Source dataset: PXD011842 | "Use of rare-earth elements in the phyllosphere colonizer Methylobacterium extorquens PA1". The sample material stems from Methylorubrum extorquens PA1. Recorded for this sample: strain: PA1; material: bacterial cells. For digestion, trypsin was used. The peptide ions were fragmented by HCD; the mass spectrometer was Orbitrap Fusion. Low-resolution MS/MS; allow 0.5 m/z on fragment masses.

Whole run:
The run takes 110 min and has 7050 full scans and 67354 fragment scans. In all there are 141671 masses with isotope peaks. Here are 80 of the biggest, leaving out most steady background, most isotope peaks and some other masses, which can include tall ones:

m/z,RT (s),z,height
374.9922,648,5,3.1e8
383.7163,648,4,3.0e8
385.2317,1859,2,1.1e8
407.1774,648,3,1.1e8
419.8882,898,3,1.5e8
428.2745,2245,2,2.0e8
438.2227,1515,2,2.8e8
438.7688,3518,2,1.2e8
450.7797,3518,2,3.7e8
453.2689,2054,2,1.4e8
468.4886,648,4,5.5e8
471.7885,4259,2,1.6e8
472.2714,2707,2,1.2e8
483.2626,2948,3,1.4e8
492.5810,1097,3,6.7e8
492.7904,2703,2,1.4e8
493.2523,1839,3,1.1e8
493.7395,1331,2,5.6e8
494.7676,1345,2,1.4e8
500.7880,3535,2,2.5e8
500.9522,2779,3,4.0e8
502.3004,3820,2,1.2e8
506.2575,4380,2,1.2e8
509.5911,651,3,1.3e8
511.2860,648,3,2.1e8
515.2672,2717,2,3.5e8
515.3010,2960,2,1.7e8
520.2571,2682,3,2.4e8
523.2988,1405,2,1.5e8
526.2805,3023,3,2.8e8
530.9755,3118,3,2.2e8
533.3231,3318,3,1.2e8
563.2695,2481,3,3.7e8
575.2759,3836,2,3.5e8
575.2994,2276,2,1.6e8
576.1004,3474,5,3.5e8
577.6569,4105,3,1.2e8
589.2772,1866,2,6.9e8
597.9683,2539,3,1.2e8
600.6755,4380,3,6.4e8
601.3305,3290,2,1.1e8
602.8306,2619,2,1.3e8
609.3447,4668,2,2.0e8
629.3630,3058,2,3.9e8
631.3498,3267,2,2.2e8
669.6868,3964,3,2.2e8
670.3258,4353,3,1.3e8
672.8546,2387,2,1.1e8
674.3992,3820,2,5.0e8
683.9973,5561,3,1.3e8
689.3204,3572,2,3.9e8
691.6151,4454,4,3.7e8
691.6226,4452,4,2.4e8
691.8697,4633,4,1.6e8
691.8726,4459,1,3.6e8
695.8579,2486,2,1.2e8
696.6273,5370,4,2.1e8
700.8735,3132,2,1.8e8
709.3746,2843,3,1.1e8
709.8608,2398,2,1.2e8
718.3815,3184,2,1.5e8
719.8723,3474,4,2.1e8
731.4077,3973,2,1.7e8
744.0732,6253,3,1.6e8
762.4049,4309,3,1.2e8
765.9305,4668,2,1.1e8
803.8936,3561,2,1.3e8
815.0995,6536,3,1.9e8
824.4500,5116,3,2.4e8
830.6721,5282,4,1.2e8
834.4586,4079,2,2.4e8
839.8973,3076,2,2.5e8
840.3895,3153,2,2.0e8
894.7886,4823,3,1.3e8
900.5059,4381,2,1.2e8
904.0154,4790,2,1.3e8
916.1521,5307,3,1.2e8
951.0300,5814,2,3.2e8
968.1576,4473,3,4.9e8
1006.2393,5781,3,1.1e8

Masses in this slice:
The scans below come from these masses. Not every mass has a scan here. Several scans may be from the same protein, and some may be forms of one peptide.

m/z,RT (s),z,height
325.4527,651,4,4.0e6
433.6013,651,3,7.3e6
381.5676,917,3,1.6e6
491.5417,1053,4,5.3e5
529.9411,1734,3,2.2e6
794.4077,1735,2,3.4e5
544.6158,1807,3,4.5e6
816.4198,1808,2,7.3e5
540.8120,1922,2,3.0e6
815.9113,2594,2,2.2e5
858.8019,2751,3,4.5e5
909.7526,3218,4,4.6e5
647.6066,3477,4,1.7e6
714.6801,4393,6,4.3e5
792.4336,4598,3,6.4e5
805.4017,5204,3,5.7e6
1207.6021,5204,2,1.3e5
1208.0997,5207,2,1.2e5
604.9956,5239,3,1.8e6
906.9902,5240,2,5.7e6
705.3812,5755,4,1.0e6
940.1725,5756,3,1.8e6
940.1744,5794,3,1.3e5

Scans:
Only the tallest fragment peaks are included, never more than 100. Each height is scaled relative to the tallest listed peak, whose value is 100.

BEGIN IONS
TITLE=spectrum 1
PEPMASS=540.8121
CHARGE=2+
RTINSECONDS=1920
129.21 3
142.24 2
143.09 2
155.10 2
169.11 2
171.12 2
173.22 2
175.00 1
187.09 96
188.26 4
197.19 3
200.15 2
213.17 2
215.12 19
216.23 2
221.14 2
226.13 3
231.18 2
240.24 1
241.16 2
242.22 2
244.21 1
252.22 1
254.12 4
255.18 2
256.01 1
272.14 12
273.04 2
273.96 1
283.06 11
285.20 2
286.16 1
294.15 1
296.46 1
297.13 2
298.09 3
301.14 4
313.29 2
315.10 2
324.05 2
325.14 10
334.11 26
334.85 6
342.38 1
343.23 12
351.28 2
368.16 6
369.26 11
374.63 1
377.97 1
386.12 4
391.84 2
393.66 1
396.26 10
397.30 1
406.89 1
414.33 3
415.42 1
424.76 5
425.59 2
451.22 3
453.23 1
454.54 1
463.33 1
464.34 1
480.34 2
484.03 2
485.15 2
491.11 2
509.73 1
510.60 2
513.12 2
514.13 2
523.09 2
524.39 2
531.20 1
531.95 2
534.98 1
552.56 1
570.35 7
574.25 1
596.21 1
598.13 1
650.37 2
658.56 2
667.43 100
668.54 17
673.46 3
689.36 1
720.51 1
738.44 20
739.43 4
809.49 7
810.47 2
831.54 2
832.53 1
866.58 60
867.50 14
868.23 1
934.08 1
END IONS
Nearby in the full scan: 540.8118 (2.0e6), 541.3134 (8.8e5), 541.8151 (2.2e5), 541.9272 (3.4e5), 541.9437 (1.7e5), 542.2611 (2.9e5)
Best candidate: TIGAAPGAVAPR
How sure: confident
Also possible: none
Fragment matches: y6 (570.35); y7 (667.43); y7++ (334.11); y10 (866.58); b2 (215.12); b5 (414.33); y7-NH3 (650.37); b2-H2O (197.19); b5-H2O (396.26); a2 (187.09); b3 or y2 (272.14); b4-H2O or y3-H2O (325.14); y3 or b4 (343.23); y8 or b9 (738.44); precursor-H2O++ (531.95); b5-H2O iso1 (397.30); y7 iso1 (668.54); y10 iso1 (867.50)

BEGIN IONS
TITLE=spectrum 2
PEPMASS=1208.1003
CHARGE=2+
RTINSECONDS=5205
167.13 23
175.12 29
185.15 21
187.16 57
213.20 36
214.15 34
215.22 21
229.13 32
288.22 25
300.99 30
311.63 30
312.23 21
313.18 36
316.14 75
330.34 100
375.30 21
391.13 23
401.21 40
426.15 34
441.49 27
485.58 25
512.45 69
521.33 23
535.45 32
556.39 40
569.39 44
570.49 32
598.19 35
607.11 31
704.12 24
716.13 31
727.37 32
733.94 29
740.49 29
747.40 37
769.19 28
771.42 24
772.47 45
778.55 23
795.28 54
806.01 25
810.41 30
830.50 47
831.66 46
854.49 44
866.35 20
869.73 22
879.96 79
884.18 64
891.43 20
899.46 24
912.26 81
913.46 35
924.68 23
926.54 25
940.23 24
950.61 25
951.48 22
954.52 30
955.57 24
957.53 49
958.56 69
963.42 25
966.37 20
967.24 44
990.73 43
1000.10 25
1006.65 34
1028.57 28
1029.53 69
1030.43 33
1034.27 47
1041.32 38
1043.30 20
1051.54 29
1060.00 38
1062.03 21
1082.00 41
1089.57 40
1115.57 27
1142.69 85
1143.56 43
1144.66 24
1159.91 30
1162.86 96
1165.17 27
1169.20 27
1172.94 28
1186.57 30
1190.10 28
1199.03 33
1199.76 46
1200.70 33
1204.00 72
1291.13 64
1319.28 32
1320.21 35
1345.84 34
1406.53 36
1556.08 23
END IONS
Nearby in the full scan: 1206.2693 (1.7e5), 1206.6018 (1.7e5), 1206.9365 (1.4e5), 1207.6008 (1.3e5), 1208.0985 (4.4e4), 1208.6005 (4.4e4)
Best candidate: ITDVIDSDTAQLIAEEMGHTVR via the M+1 peak
How sure: confident
Also possible: none
Fragment matches: y1 (175.12); y3 (375.30); y4 (512.45); y5 (569.39); y8 (958.56); y9 (1029.53); y10 (1142.69); y14++ (778.55); y19++ (1043.30); b2 (215.22); b3 (330.34); b3-H2O (312.23); a2 (187.16); precursor-H2O++ (1199.03); y9 iso1 (1030.43); y10 iso1 (1143.56)

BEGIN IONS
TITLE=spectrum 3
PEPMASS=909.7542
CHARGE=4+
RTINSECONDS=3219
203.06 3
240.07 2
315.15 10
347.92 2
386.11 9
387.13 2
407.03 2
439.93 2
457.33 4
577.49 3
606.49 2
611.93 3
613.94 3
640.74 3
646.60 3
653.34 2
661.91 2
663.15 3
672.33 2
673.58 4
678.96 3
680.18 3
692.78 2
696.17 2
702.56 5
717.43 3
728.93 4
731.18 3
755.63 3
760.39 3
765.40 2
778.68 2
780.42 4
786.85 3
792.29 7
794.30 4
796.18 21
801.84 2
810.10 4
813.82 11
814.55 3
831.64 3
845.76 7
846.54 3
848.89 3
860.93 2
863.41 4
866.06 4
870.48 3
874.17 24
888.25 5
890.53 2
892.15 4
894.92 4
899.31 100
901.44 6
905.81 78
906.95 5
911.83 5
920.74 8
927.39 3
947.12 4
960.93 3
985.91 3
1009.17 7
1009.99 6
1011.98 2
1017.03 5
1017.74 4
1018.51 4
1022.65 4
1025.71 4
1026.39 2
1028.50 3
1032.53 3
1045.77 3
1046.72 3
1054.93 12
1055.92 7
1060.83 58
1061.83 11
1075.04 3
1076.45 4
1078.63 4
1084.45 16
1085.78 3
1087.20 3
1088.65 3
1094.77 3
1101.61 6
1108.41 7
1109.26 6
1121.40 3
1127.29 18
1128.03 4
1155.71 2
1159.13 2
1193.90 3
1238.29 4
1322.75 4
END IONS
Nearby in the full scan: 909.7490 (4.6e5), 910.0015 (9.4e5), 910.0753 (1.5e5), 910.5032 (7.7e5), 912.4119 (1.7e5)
Best candidate: [Carbamyl]-TIGAAPGAVAPREPVTAPPPRPASVAPAPTPAARPAGR
How sure: unlikely
Also possible: none
Fragment matches: y19++ (920.74); y33+++ (1060.83); y34+++ (1084.45); y36+++ (1127.29); b3 (315.15); b4 (386.11); b5 (457.33); b19++ (899.31); y33-H2O+++ or y33-NH3+++ (1054.93); b4 iso1 (387.13)

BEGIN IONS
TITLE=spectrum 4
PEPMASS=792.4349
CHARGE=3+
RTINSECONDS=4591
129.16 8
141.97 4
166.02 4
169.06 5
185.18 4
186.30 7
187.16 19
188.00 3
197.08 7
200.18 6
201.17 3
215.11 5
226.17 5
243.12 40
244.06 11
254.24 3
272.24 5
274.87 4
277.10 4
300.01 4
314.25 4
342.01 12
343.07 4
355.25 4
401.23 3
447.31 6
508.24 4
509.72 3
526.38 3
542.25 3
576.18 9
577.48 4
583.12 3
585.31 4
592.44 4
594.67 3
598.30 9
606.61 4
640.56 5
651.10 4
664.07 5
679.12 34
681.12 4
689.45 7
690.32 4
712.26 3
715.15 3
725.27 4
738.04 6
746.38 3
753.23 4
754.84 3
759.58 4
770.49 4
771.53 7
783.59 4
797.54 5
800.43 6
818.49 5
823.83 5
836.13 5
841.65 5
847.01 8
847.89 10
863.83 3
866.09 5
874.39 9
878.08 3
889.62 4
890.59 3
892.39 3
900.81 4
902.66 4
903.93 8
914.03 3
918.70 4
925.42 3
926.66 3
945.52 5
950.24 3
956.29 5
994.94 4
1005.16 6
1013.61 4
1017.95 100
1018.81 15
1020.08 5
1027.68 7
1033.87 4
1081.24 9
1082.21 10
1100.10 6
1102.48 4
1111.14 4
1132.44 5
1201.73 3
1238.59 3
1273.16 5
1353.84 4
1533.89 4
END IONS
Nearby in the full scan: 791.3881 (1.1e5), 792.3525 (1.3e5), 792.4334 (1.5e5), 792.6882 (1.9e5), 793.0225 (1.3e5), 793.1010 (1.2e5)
Best candidate: [Carbamyl]-AAGVPMIIAINKIDKPDANPQR
How sure: probable
Also possible: none
Fragment matches: y5 (585.31); y7 (797.54); y8 (925.42); y15++ (847.01); y16++ (903.93); y18++ (1017.95); y18+++ (679.12); b3 (243.12); a3 (215.11)

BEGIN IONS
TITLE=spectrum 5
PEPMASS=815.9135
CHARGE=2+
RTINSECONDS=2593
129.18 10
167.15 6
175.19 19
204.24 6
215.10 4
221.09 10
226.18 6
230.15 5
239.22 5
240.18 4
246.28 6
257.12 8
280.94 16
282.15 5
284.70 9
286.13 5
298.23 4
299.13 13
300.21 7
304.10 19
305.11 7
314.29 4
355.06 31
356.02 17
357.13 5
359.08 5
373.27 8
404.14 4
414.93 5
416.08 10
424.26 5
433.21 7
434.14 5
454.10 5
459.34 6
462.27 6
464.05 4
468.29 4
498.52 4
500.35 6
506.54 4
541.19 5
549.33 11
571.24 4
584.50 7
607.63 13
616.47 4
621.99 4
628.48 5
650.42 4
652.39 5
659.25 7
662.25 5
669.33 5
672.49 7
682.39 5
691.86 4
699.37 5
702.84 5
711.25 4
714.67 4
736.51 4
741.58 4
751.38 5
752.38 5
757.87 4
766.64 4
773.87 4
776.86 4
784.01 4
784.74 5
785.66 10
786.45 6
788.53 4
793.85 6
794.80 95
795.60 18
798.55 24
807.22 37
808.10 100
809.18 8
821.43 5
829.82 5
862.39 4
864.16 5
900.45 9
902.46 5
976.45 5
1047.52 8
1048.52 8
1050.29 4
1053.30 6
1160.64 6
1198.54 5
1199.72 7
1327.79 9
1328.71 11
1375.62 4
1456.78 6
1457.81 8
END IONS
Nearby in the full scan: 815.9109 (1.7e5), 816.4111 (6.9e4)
Best candidate: [Carbamyl]-GRLTIANATAGEEER
How sure: likely
Also possible: none
Fragment matches: y1 (175.19); y2 (304.10); y3 (433.21); y8 (862.39); y9 (976.45); y10 (1047.52); y11 (1160.64); b2 (257.12); b5 (584.50); b12 (1198.54); b13 (1327.79); b14 (1456.78); y2-H2O (286.13); y3-NH3 (416.08); b2-H2O (239.22); b7-H2O (751.38); precursor-H2O++ (807.22)

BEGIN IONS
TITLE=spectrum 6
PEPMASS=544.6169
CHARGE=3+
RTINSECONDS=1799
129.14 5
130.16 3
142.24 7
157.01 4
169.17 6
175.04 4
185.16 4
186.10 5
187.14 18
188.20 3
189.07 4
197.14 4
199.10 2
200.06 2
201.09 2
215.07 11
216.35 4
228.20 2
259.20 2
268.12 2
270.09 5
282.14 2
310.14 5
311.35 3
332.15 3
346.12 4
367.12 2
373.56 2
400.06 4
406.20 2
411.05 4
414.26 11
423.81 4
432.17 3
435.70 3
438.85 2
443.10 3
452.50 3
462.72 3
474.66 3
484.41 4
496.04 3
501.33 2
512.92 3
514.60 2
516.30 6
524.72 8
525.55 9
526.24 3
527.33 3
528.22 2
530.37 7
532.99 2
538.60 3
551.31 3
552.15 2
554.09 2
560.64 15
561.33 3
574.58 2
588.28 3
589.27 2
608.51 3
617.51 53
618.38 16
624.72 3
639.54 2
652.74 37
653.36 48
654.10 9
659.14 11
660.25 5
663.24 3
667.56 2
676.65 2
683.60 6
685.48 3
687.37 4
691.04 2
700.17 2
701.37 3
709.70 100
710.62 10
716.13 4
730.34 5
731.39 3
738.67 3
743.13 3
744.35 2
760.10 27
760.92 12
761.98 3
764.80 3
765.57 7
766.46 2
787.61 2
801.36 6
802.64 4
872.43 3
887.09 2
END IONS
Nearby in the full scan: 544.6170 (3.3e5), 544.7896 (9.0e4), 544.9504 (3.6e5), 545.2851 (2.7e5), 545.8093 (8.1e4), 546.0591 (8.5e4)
Best candidate: LTIANATAGEEERTR
How sure: confident
Also possible: none
Fragment matches: y1 (175.04); y3 (432.17); y4 (561.33); y10++ (560.64); y11++ (617.51); y12++ (652.74); y13++ (709.70); y14++ (760.10); b2 (215.07); b7 (685.48); y3-H2O (414.26); a2 (187.14)

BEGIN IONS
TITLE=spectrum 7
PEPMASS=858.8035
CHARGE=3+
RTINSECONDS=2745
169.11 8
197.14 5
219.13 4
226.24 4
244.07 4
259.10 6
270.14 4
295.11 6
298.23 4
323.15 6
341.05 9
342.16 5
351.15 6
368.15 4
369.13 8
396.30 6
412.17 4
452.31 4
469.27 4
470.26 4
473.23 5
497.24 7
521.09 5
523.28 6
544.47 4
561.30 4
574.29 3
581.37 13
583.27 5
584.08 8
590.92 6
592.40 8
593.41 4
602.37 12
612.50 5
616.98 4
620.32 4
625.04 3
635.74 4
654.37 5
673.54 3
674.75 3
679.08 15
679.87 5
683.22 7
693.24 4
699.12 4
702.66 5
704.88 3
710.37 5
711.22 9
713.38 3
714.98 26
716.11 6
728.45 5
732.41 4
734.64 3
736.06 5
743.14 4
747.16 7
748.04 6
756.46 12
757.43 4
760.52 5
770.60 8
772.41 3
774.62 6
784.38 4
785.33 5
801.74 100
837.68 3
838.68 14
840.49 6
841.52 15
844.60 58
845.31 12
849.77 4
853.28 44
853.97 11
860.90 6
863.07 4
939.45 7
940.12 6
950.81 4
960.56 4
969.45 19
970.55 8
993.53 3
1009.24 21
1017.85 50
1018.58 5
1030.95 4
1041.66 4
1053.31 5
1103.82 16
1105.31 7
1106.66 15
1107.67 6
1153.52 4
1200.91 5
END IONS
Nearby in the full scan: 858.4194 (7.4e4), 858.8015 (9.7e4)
Best candidate: [Carbamyl]-EPVTAPPPRPASVAPAPTPAARPAGR
How sure: possible
Also possible: none
Fragment matches: y10 (993.53); y12++ (581.37); y20++ (969.45); y21++ (1017.85); y21+++ (679.08); y23++ (1103.82); y25+++ (801.74); b2 (270.14); b3 (369.13); a3 (341.05)

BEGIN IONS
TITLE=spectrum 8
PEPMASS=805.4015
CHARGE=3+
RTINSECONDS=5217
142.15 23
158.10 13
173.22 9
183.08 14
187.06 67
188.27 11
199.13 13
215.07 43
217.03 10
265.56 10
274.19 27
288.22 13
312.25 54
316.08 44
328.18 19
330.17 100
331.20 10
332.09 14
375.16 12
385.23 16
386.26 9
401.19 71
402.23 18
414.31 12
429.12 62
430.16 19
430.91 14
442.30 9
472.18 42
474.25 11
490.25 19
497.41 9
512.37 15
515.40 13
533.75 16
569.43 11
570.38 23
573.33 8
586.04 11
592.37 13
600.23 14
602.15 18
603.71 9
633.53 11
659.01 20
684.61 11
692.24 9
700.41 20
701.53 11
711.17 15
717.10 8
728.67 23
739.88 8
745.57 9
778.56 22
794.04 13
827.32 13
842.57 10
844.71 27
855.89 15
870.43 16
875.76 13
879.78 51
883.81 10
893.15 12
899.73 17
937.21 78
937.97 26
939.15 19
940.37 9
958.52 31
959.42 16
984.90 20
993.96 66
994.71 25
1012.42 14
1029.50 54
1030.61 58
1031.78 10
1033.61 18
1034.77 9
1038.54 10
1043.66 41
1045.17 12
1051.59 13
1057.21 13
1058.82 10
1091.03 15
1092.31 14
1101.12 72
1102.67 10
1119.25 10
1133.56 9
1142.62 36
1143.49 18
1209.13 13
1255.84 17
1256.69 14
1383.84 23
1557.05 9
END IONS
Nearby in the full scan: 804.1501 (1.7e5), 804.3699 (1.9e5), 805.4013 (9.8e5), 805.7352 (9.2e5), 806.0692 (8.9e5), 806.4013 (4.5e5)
Best candidate: ITDVIDSDTAQLIAEEMGHTVR
How sure: confident
Also possible: none
Fragment matches: y2 (274.19); y3 (375.16); y4 (512.37); y5 (569.43); y6 (700.41); y8 (958.52); y9 (1029.50); y9++ (515.40); y10 (1142.62); y11 (1255.84); y12 (1383.84); y12++ (692.24); y14++ (778.56); y16++ (879.78); y17++ (937.21); y18++ (993.96); b2 (215.07); b3 (330.17); b4 (429.12); y1-NH3 (158.10); b3-H2O (312.25); a2 (187.06); b4 iso1 (430.16); y6 iso1 (701.53); y8 iso1 (959.42); y10 iso1 (1143.49); y11 iso1 (1256.69)

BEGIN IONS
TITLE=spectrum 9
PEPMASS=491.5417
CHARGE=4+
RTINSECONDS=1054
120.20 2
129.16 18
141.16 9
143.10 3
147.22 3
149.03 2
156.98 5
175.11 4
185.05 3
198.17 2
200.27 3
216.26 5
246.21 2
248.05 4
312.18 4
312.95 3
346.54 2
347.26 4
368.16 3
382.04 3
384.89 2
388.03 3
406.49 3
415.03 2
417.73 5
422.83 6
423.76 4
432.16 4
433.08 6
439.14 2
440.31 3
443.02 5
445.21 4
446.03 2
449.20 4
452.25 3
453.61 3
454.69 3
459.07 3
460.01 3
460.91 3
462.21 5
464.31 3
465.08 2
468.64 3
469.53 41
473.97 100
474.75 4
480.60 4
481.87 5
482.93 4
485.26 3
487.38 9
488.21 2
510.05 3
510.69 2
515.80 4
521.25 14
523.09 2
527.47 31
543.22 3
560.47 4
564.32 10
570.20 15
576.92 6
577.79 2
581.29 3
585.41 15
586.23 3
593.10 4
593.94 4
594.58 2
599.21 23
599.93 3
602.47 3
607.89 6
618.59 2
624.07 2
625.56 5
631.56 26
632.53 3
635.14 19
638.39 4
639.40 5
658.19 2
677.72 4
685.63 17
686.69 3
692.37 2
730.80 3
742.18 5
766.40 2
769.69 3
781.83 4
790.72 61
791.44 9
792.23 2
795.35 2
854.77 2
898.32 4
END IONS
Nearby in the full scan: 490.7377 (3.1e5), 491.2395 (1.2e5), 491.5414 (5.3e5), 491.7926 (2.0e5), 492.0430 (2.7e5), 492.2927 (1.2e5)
Best candidate: APSKPLTVKRPVEQGTVR
How sure: confident
Also possible: none
Fragment matches: y1 (175.11); y4 (432.16); y9++ (521.25); y10++ (585.41); y11++ (635.14); y12++ (685.63); y14++ (790.72); y14+++ (527.47); y15+++ (570.20); y16+++ (599.21); y17+++ (631.56); a2 (141.16); b16+++ or y15-H2O+++ (564.32); precursor-H2O++++ (487.38)

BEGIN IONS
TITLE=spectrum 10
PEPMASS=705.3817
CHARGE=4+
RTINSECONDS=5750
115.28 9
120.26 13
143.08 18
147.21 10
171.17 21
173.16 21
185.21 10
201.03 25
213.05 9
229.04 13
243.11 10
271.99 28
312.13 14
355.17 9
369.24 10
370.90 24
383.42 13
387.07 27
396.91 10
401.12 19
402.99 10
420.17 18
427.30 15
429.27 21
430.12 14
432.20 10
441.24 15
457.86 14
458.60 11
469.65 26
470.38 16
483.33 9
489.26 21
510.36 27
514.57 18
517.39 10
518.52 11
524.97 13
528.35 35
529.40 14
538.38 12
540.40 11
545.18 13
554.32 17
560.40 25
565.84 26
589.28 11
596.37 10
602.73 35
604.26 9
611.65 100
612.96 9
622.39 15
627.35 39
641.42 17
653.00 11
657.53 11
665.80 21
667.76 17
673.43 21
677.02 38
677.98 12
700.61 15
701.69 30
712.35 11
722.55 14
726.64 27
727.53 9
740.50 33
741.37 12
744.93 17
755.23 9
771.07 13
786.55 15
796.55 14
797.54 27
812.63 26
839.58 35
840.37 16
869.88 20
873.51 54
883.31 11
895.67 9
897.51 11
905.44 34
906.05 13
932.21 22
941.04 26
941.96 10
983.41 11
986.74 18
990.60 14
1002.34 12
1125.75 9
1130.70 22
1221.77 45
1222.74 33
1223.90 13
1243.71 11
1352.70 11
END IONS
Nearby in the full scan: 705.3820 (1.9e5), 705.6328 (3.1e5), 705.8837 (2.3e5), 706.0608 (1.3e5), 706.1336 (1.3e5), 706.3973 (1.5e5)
Best candidate: VTDIVVIVVAADDGVMPQTVEAIQHAK
How sure: confident
Also possible: none
Fragment matches: y1 (147.21); y3 (355.17); y4 (483.33); y5 (596.37); y7 (796.55); y8 (895.67); y11 (1221.77); y11++ (611.65); y12 (1352.70); y12++ (677.02); y13++ (726.64); y14++ (755.23); y15++ (812.63); y16++ (869.88); y17++ (905.44); y18++ (941.04); y19++ (990.60); y25+++ (873.51); b4 (429.27); b5 (528.35); b6 (627.35); b7 (740.50); b8 (839.58); b5-H2O (510.36); a2 (173.16); b5 iso1 (529.40); b7 iso1 (741.37); y11 iso1 (1222.74)

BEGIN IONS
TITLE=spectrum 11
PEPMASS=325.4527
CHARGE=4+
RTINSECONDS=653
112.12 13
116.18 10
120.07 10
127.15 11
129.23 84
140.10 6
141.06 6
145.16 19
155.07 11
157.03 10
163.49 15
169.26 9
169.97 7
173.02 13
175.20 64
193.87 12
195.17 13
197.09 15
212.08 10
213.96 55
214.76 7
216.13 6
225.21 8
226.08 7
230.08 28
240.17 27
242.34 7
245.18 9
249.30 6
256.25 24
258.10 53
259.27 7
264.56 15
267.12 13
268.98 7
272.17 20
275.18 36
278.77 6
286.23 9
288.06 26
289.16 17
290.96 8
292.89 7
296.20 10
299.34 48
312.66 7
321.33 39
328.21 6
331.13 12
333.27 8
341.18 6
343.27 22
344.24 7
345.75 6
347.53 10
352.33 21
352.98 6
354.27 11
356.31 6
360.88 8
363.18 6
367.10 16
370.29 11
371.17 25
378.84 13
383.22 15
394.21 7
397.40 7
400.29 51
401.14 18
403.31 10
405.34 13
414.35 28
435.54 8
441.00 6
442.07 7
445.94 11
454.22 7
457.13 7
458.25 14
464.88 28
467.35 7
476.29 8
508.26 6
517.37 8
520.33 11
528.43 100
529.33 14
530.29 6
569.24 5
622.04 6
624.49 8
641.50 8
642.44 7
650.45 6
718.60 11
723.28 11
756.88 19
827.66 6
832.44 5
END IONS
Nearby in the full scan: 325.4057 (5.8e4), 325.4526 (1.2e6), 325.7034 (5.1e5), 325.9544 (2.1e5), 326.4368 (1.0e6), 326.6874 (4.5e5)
Best candidate: RTITADIKKPR
How sure: confident
Also possible: none
Fragment matches: y1 (175.20); y2 (272.17); y3 (400.29); y4 (528.43); y5 (641.50); y6++ (378.84); y7 (827.66); y7++ (414.35); y8++ (464.88); b2 (258.10); b3 (371.17); y3-NH3 (383.22); b2-H2O (240.17); b3-NH3 (354.27); a1 (129.23); a2 (230.08); a3 or b9+++ (343.27); y3 iso1 (401.14); y4 iso1 (529.33)

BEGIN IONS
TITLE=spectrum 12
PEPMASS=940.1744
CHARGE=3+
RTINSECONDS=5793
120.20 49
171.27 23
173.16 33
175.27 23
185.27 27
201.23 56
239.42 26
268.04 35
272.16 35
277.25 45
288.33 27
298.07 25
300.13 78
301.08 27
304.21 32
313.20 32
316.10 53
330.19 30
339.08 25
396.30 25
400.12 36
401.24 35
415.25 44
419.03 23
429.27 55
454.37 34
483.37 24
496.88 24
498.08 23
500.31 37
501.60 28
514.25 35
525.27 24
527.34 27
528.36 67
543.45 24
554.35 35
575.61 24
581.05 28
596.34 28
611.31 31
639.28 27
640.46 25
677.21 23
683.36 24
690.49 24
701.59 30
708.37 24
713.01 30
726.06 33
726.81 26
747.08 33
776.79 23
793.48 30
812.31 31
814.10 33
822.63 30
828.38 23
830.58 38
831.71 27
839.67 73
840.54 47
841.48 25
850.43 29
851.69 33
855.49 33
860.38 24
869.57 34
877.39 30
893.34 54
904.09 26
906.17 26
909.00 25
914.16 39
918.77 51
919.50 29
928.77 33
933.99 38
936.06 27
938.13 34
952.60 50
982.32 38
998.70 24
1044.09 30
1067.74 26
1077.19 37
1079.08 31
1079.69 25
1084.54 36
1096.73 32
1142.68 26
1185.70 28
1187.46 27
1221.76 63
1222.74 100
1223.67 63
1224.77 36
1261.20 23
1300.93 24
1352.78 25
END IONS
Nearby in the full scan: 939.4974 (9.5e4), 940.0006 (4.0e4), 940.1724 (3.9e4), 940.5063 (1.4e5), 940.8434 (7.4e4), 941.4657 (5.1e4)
The same neutral mass as scan 10, in a different charge state. Shared peaks include scan 10's b5, b8, y4, y5, y11, y12, y12++ and y15++.
Best candidate: VTDIVVIVVAADDGVMPQTVEAIQHAK
How sure: confident
Also possible: none
Fragment matches: y4 (483.37); y5 (596.34); y11 (1221.76); y12 (1352.78); y12++ (677.21); y15++ (812.31); y21++ (1096.73); b2 (201.23); b4 (429.27); b5 (528.36); b8 (839.67); b21-H2O++ (1067.74); a2 (173.16); b8 iso1 (840.54)

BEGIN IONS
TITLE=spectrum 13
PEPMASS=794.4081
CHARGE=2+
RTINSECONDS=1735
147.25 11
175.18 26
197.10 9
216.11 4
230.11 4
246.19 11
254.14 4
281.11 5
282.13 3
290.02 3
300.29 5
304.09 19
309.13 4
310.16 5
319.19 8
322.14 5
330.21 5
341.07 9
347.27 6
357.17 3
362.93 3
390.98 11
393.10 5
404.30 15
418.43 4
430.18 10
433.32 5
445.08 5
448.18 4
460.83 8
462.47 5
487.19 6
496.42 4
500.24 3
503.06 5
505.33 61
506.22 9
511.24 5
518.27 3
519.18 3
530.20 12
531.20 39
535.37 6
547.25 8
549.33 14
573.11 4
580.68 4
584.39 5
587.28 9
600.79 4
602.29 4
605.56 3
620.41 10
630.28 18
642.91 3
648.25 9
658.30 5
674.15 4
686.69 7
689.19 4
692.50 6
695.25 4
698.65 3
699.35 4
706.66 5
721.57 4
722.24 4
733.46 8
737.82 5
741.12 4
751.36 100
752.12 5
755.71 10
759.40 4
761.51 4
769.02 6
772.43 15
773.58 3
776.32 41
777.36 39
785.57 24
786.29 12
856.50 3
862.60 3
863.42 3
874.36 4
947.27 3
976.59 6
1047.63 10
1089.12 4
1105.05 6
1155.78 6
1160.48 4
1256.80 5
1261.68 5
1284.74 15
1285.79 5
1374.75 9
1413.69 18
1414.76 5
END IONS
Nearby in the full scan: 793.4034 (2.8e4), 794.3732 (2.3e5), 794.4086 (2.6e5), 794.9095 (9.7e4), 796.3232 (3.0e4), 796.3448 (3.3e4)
Best candidate: GRLTIANATAGEEER
How sure: confident
Also possible: none
Fragment matches: y1 (175.18); y2 (304.09); y3 (433.32); y9 (976.59); y10 (1047.63); y11 (1160.48); y12 (1261.68); y13 (1374.75); b12 (1155.78); b13 (1284.74); b14 (1413.69); y5-NH3 (602.29); b2-NH3 (197.10); b3-H2O (309.13); b3-NH3 (310.16); a6 (584.39); precursor-H2O++ (785.57); precursor-NH3++ (786.29); b13 iso1 (1285.79); b14 iso1 (1414.76)

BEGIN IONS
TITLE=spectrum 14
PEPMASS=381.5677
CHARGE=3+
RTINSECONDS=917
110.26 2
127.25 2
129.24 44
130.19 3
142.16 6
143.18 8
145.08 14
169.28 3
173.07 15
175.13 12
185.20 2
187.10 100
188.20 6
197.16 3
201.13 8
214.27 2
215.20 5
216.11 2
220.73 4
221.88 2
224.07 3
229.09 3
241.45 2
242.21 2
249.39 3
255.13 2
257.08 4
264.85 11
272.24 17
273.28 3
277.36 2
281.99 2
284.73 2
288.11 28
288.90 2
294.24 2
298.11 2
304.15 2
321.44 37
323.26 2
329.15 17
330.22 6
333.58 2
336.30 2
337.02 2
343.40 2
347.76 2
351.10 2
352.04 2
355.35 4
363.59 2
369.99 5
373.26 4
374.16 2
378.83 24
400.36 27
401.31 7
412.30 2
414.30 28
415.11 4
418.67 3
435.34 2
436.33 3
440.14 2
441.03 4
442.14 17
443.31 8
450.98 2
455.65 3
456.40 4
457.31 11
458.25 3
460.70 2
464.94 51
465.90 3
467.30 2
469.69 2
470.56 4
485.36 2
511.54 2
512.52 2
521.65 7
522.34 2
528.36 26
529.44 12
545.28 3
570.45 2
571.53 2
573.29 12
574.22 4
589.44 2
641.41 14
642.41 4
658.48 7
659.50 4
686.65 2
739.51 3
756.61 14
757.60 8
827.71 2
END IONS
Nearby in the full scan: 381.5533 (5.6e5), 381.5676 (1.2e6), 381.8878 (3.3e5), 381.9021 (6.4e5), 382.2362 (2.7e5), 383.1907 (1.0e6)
Compared with scan 11, the neutral mass is about 156.10 Da lighter. The peaks in common include scan 11's y1, y2, y3, y4, y5, y6++, y7++ and y8++. Shifted by that mass: that scan's b3 to 215.20 (b2 here).
Best candidate: TITADIKKPR
How sure: confident
Also possible: none
Fragment matches: y1 (175.13); y2 (272.24); y3 (400.36); y4 (528.36); y4++ (264.85); y5 (641.41); y5++ (321.44); y6 (756.61); y6++ (378.83); y7++ (414.30); y8++ (464.94); b2 (215.20); b8++ (436.33); b2-H2O (197.16); a2 (187.10); y3 iso1 (401.31); y4 iso1 (529.44); y5 iso1 (642.41); y6 iso1 (757.60)

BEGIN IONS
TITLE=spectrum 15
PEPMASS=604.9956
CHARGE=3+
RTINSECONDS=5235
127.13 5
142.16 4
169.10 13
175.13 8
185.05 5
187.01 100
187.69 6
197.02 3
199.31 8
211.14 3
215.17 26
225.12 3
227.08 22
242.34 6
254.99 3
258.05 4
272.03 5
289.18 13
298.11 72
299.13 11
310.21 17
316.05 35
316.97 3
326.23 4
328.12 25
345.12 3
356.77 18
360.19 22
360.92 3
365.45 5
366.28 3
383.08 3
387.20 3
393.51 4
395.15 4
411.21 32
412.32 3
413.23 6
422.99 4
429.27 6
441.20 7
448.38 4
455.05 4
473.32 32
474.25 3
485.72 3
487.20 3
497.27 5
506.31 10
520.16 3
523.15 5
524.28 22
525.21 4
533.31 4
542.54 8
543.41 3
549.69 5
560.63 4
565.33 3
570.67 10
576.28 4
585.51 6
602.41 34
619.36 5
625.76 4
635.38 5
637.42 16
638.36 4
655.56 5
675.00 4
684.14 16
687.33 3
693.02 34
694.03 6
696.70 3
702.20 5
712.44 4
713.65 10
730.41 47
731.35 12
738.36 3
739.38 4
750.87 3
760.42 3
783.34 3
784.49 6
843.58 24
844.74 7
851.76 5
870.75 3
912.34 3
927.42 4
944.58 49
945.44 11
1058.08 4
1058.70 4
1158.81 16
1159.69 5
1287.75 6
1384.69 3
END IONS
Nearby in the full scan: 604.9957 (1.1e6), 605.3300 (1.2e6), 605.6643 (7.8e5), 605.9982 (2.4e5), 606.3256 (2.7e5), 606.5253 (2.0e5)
Best candidate: DVTIPETITIQELANR
How sure: confident
Also possible: none
Fragment matches: y1 (175.13); y2 (289.18); y3 (360.19); y4 (473.32); y5 (602.41); y6 (730.41); y7 (843.58); y8 (944.58); y10 (1158.81); y11 (1287.75); y12 (1384.69); y12++ (693.02); b2 (215.17); b3 (316.05); b4 (429.27); b6++ (328.12); y6-H2O (712.44); y12-H2O++ (684.14); b3-H2O (298.11); b4-H2O (411.21); b6-H2O (637.42); a2 (187.01); b4-H2O iso1 (412.32); y4 iso1 (474.25); b6-H2O iso1 (638.36); y6 iso1 (731.35); y7 iso1 (844.74); y8 iso1 (945.44); y10 iso1 (1159.69)

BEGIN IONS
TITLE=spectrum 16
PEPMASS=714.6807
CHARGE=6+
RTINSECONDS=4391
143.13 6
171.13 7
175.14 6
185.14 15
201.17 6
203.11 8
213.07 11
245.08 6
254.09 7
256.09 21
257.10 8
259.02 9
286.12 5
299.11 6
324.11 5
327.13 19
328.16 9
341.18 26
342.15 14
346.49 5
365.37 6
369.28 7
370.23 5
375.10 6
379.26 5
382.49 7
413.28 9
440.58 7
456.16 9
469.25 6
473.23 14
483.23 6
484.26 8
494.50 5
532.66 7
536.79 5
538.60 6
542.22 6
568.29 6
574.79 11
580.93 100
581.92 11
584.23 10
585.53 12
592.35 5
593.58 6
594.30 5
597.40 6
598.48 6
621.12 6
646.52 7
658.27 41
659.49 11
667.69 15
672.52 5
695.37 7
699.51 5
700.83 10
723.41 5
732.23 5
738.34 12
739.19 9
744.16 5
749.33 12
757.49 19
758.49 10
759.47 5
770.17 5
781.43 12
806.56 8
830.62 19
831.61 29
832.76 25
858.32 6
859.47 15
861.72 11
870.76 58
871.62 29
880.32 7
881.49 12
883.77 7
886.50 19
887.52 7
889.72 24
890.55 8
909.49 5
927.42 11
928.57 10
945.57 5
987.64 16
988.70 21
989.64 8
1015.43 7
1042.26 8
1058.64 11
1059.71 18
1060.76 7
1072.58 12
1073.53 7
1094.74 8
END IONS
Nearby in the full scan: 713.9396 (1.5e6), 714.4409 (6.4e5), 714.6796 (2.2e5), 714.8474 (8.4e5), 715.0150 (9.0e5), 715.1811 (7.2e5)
Best candidate: RVAESDVEEGLTSDEPDLEEDLDPRPPVVTIMGHVDHGK
How sure: confident
Also possible: none
Fragment matches: y3 (341.18); y7 (749.33); y8 (880.32); y16++ (870.76); y19++ (1042.26); y20+++ (738.34); y24+++ (889.72); b2 (256.09); b3 (327.13); b6 (658.27); b7 (757.49); b8 (886.50); b9 (1015.43); b10 (1072.58); a3 (299.11); y4 or b4 (456.16); b7 iso1 (758.49); b8 iso1 (887.52); b10 iso1 (1073.53)

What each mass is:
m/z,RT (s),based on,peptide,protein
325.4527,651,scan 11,RTITADIKKPR,infB
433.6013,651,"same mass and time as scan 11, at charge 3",RTITADIKKPR,infB
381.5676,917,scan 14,TITADIKKPR,infB
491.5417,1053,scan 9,APSKPLTVKRPVEQGTVR,infB
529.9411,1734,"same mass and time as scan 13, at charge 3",GRLTIANATAGEEER,infB
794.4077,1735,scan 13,GRLTIANATAGEEER,infB
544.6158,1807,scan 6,LTIANATAGEEERTR,infB
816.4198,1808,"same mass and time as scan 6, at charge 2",LTIANATAGEEERTR,infB
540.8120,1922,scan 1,TIGAAPGAVAPR,infB
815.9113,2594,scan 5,[Carbamyl]-GRLTIANATAGEEER (uncertain),"infB, if the peptide is right"
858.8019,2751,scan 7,[Carbamyl]-EPVTAPPPRPASVAPAPTPAARPAGR (only a guess),"infB, if the peptide is right"
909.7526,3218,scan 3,[Carbamyl]-TIGAAPGAVAPREPVTAPPPRPASVAPAPTPAARPAGR (only a guess),"infB, if the peptide is right"
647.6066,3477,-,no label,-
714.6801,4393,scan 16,RVAESDVEEGLTSDEPDLEEDLDPRPPVVTIMGHVDHGK,infB
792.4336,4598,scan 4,[Carbamyl]-AAGVPMIIAINKIDKPDANPQR,infB
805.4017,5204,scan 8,ITDVIDSDTAQLIAEEMGHTVR,infB
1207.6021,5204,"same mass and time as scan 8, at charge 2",ITDVIDSDTAQLIAEEMGHTVR,infB
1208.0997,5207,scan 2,ITDVIDSDTAQLIAEEMGHTVR via the M+1 peak,infB
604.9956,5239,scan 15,DVTIPETITIQELANR,infB
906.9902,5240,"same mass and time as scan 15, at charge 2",DVTIPETITIQELANR,infB
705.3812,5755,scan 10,VTDIVVIVVAADDGVMPQTVEAIQHAK,infB
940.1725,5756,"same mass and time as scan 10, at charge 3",VTDIVVIVVAADDGVMPQTVEAIQHAK,infB
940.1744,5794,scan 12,VTDIVVIVVAADDGVMPQTVEAIQHAK,infB

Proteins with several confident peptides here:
- Scans 1, 2, 4, 6, 8, 9, 10, 11, 12, 13, 14, 15 and 16: 11 peptides of Translation initiation factor IF-2 (infB, B7KQJ8, Methylorubrum extorquens). These scans cover residues 15-32, 52-63, 271-281, 361-377, 404-419, 440-500 and 558-606 of its 989 residues. Scans 3, 5 and 7 may belong here too.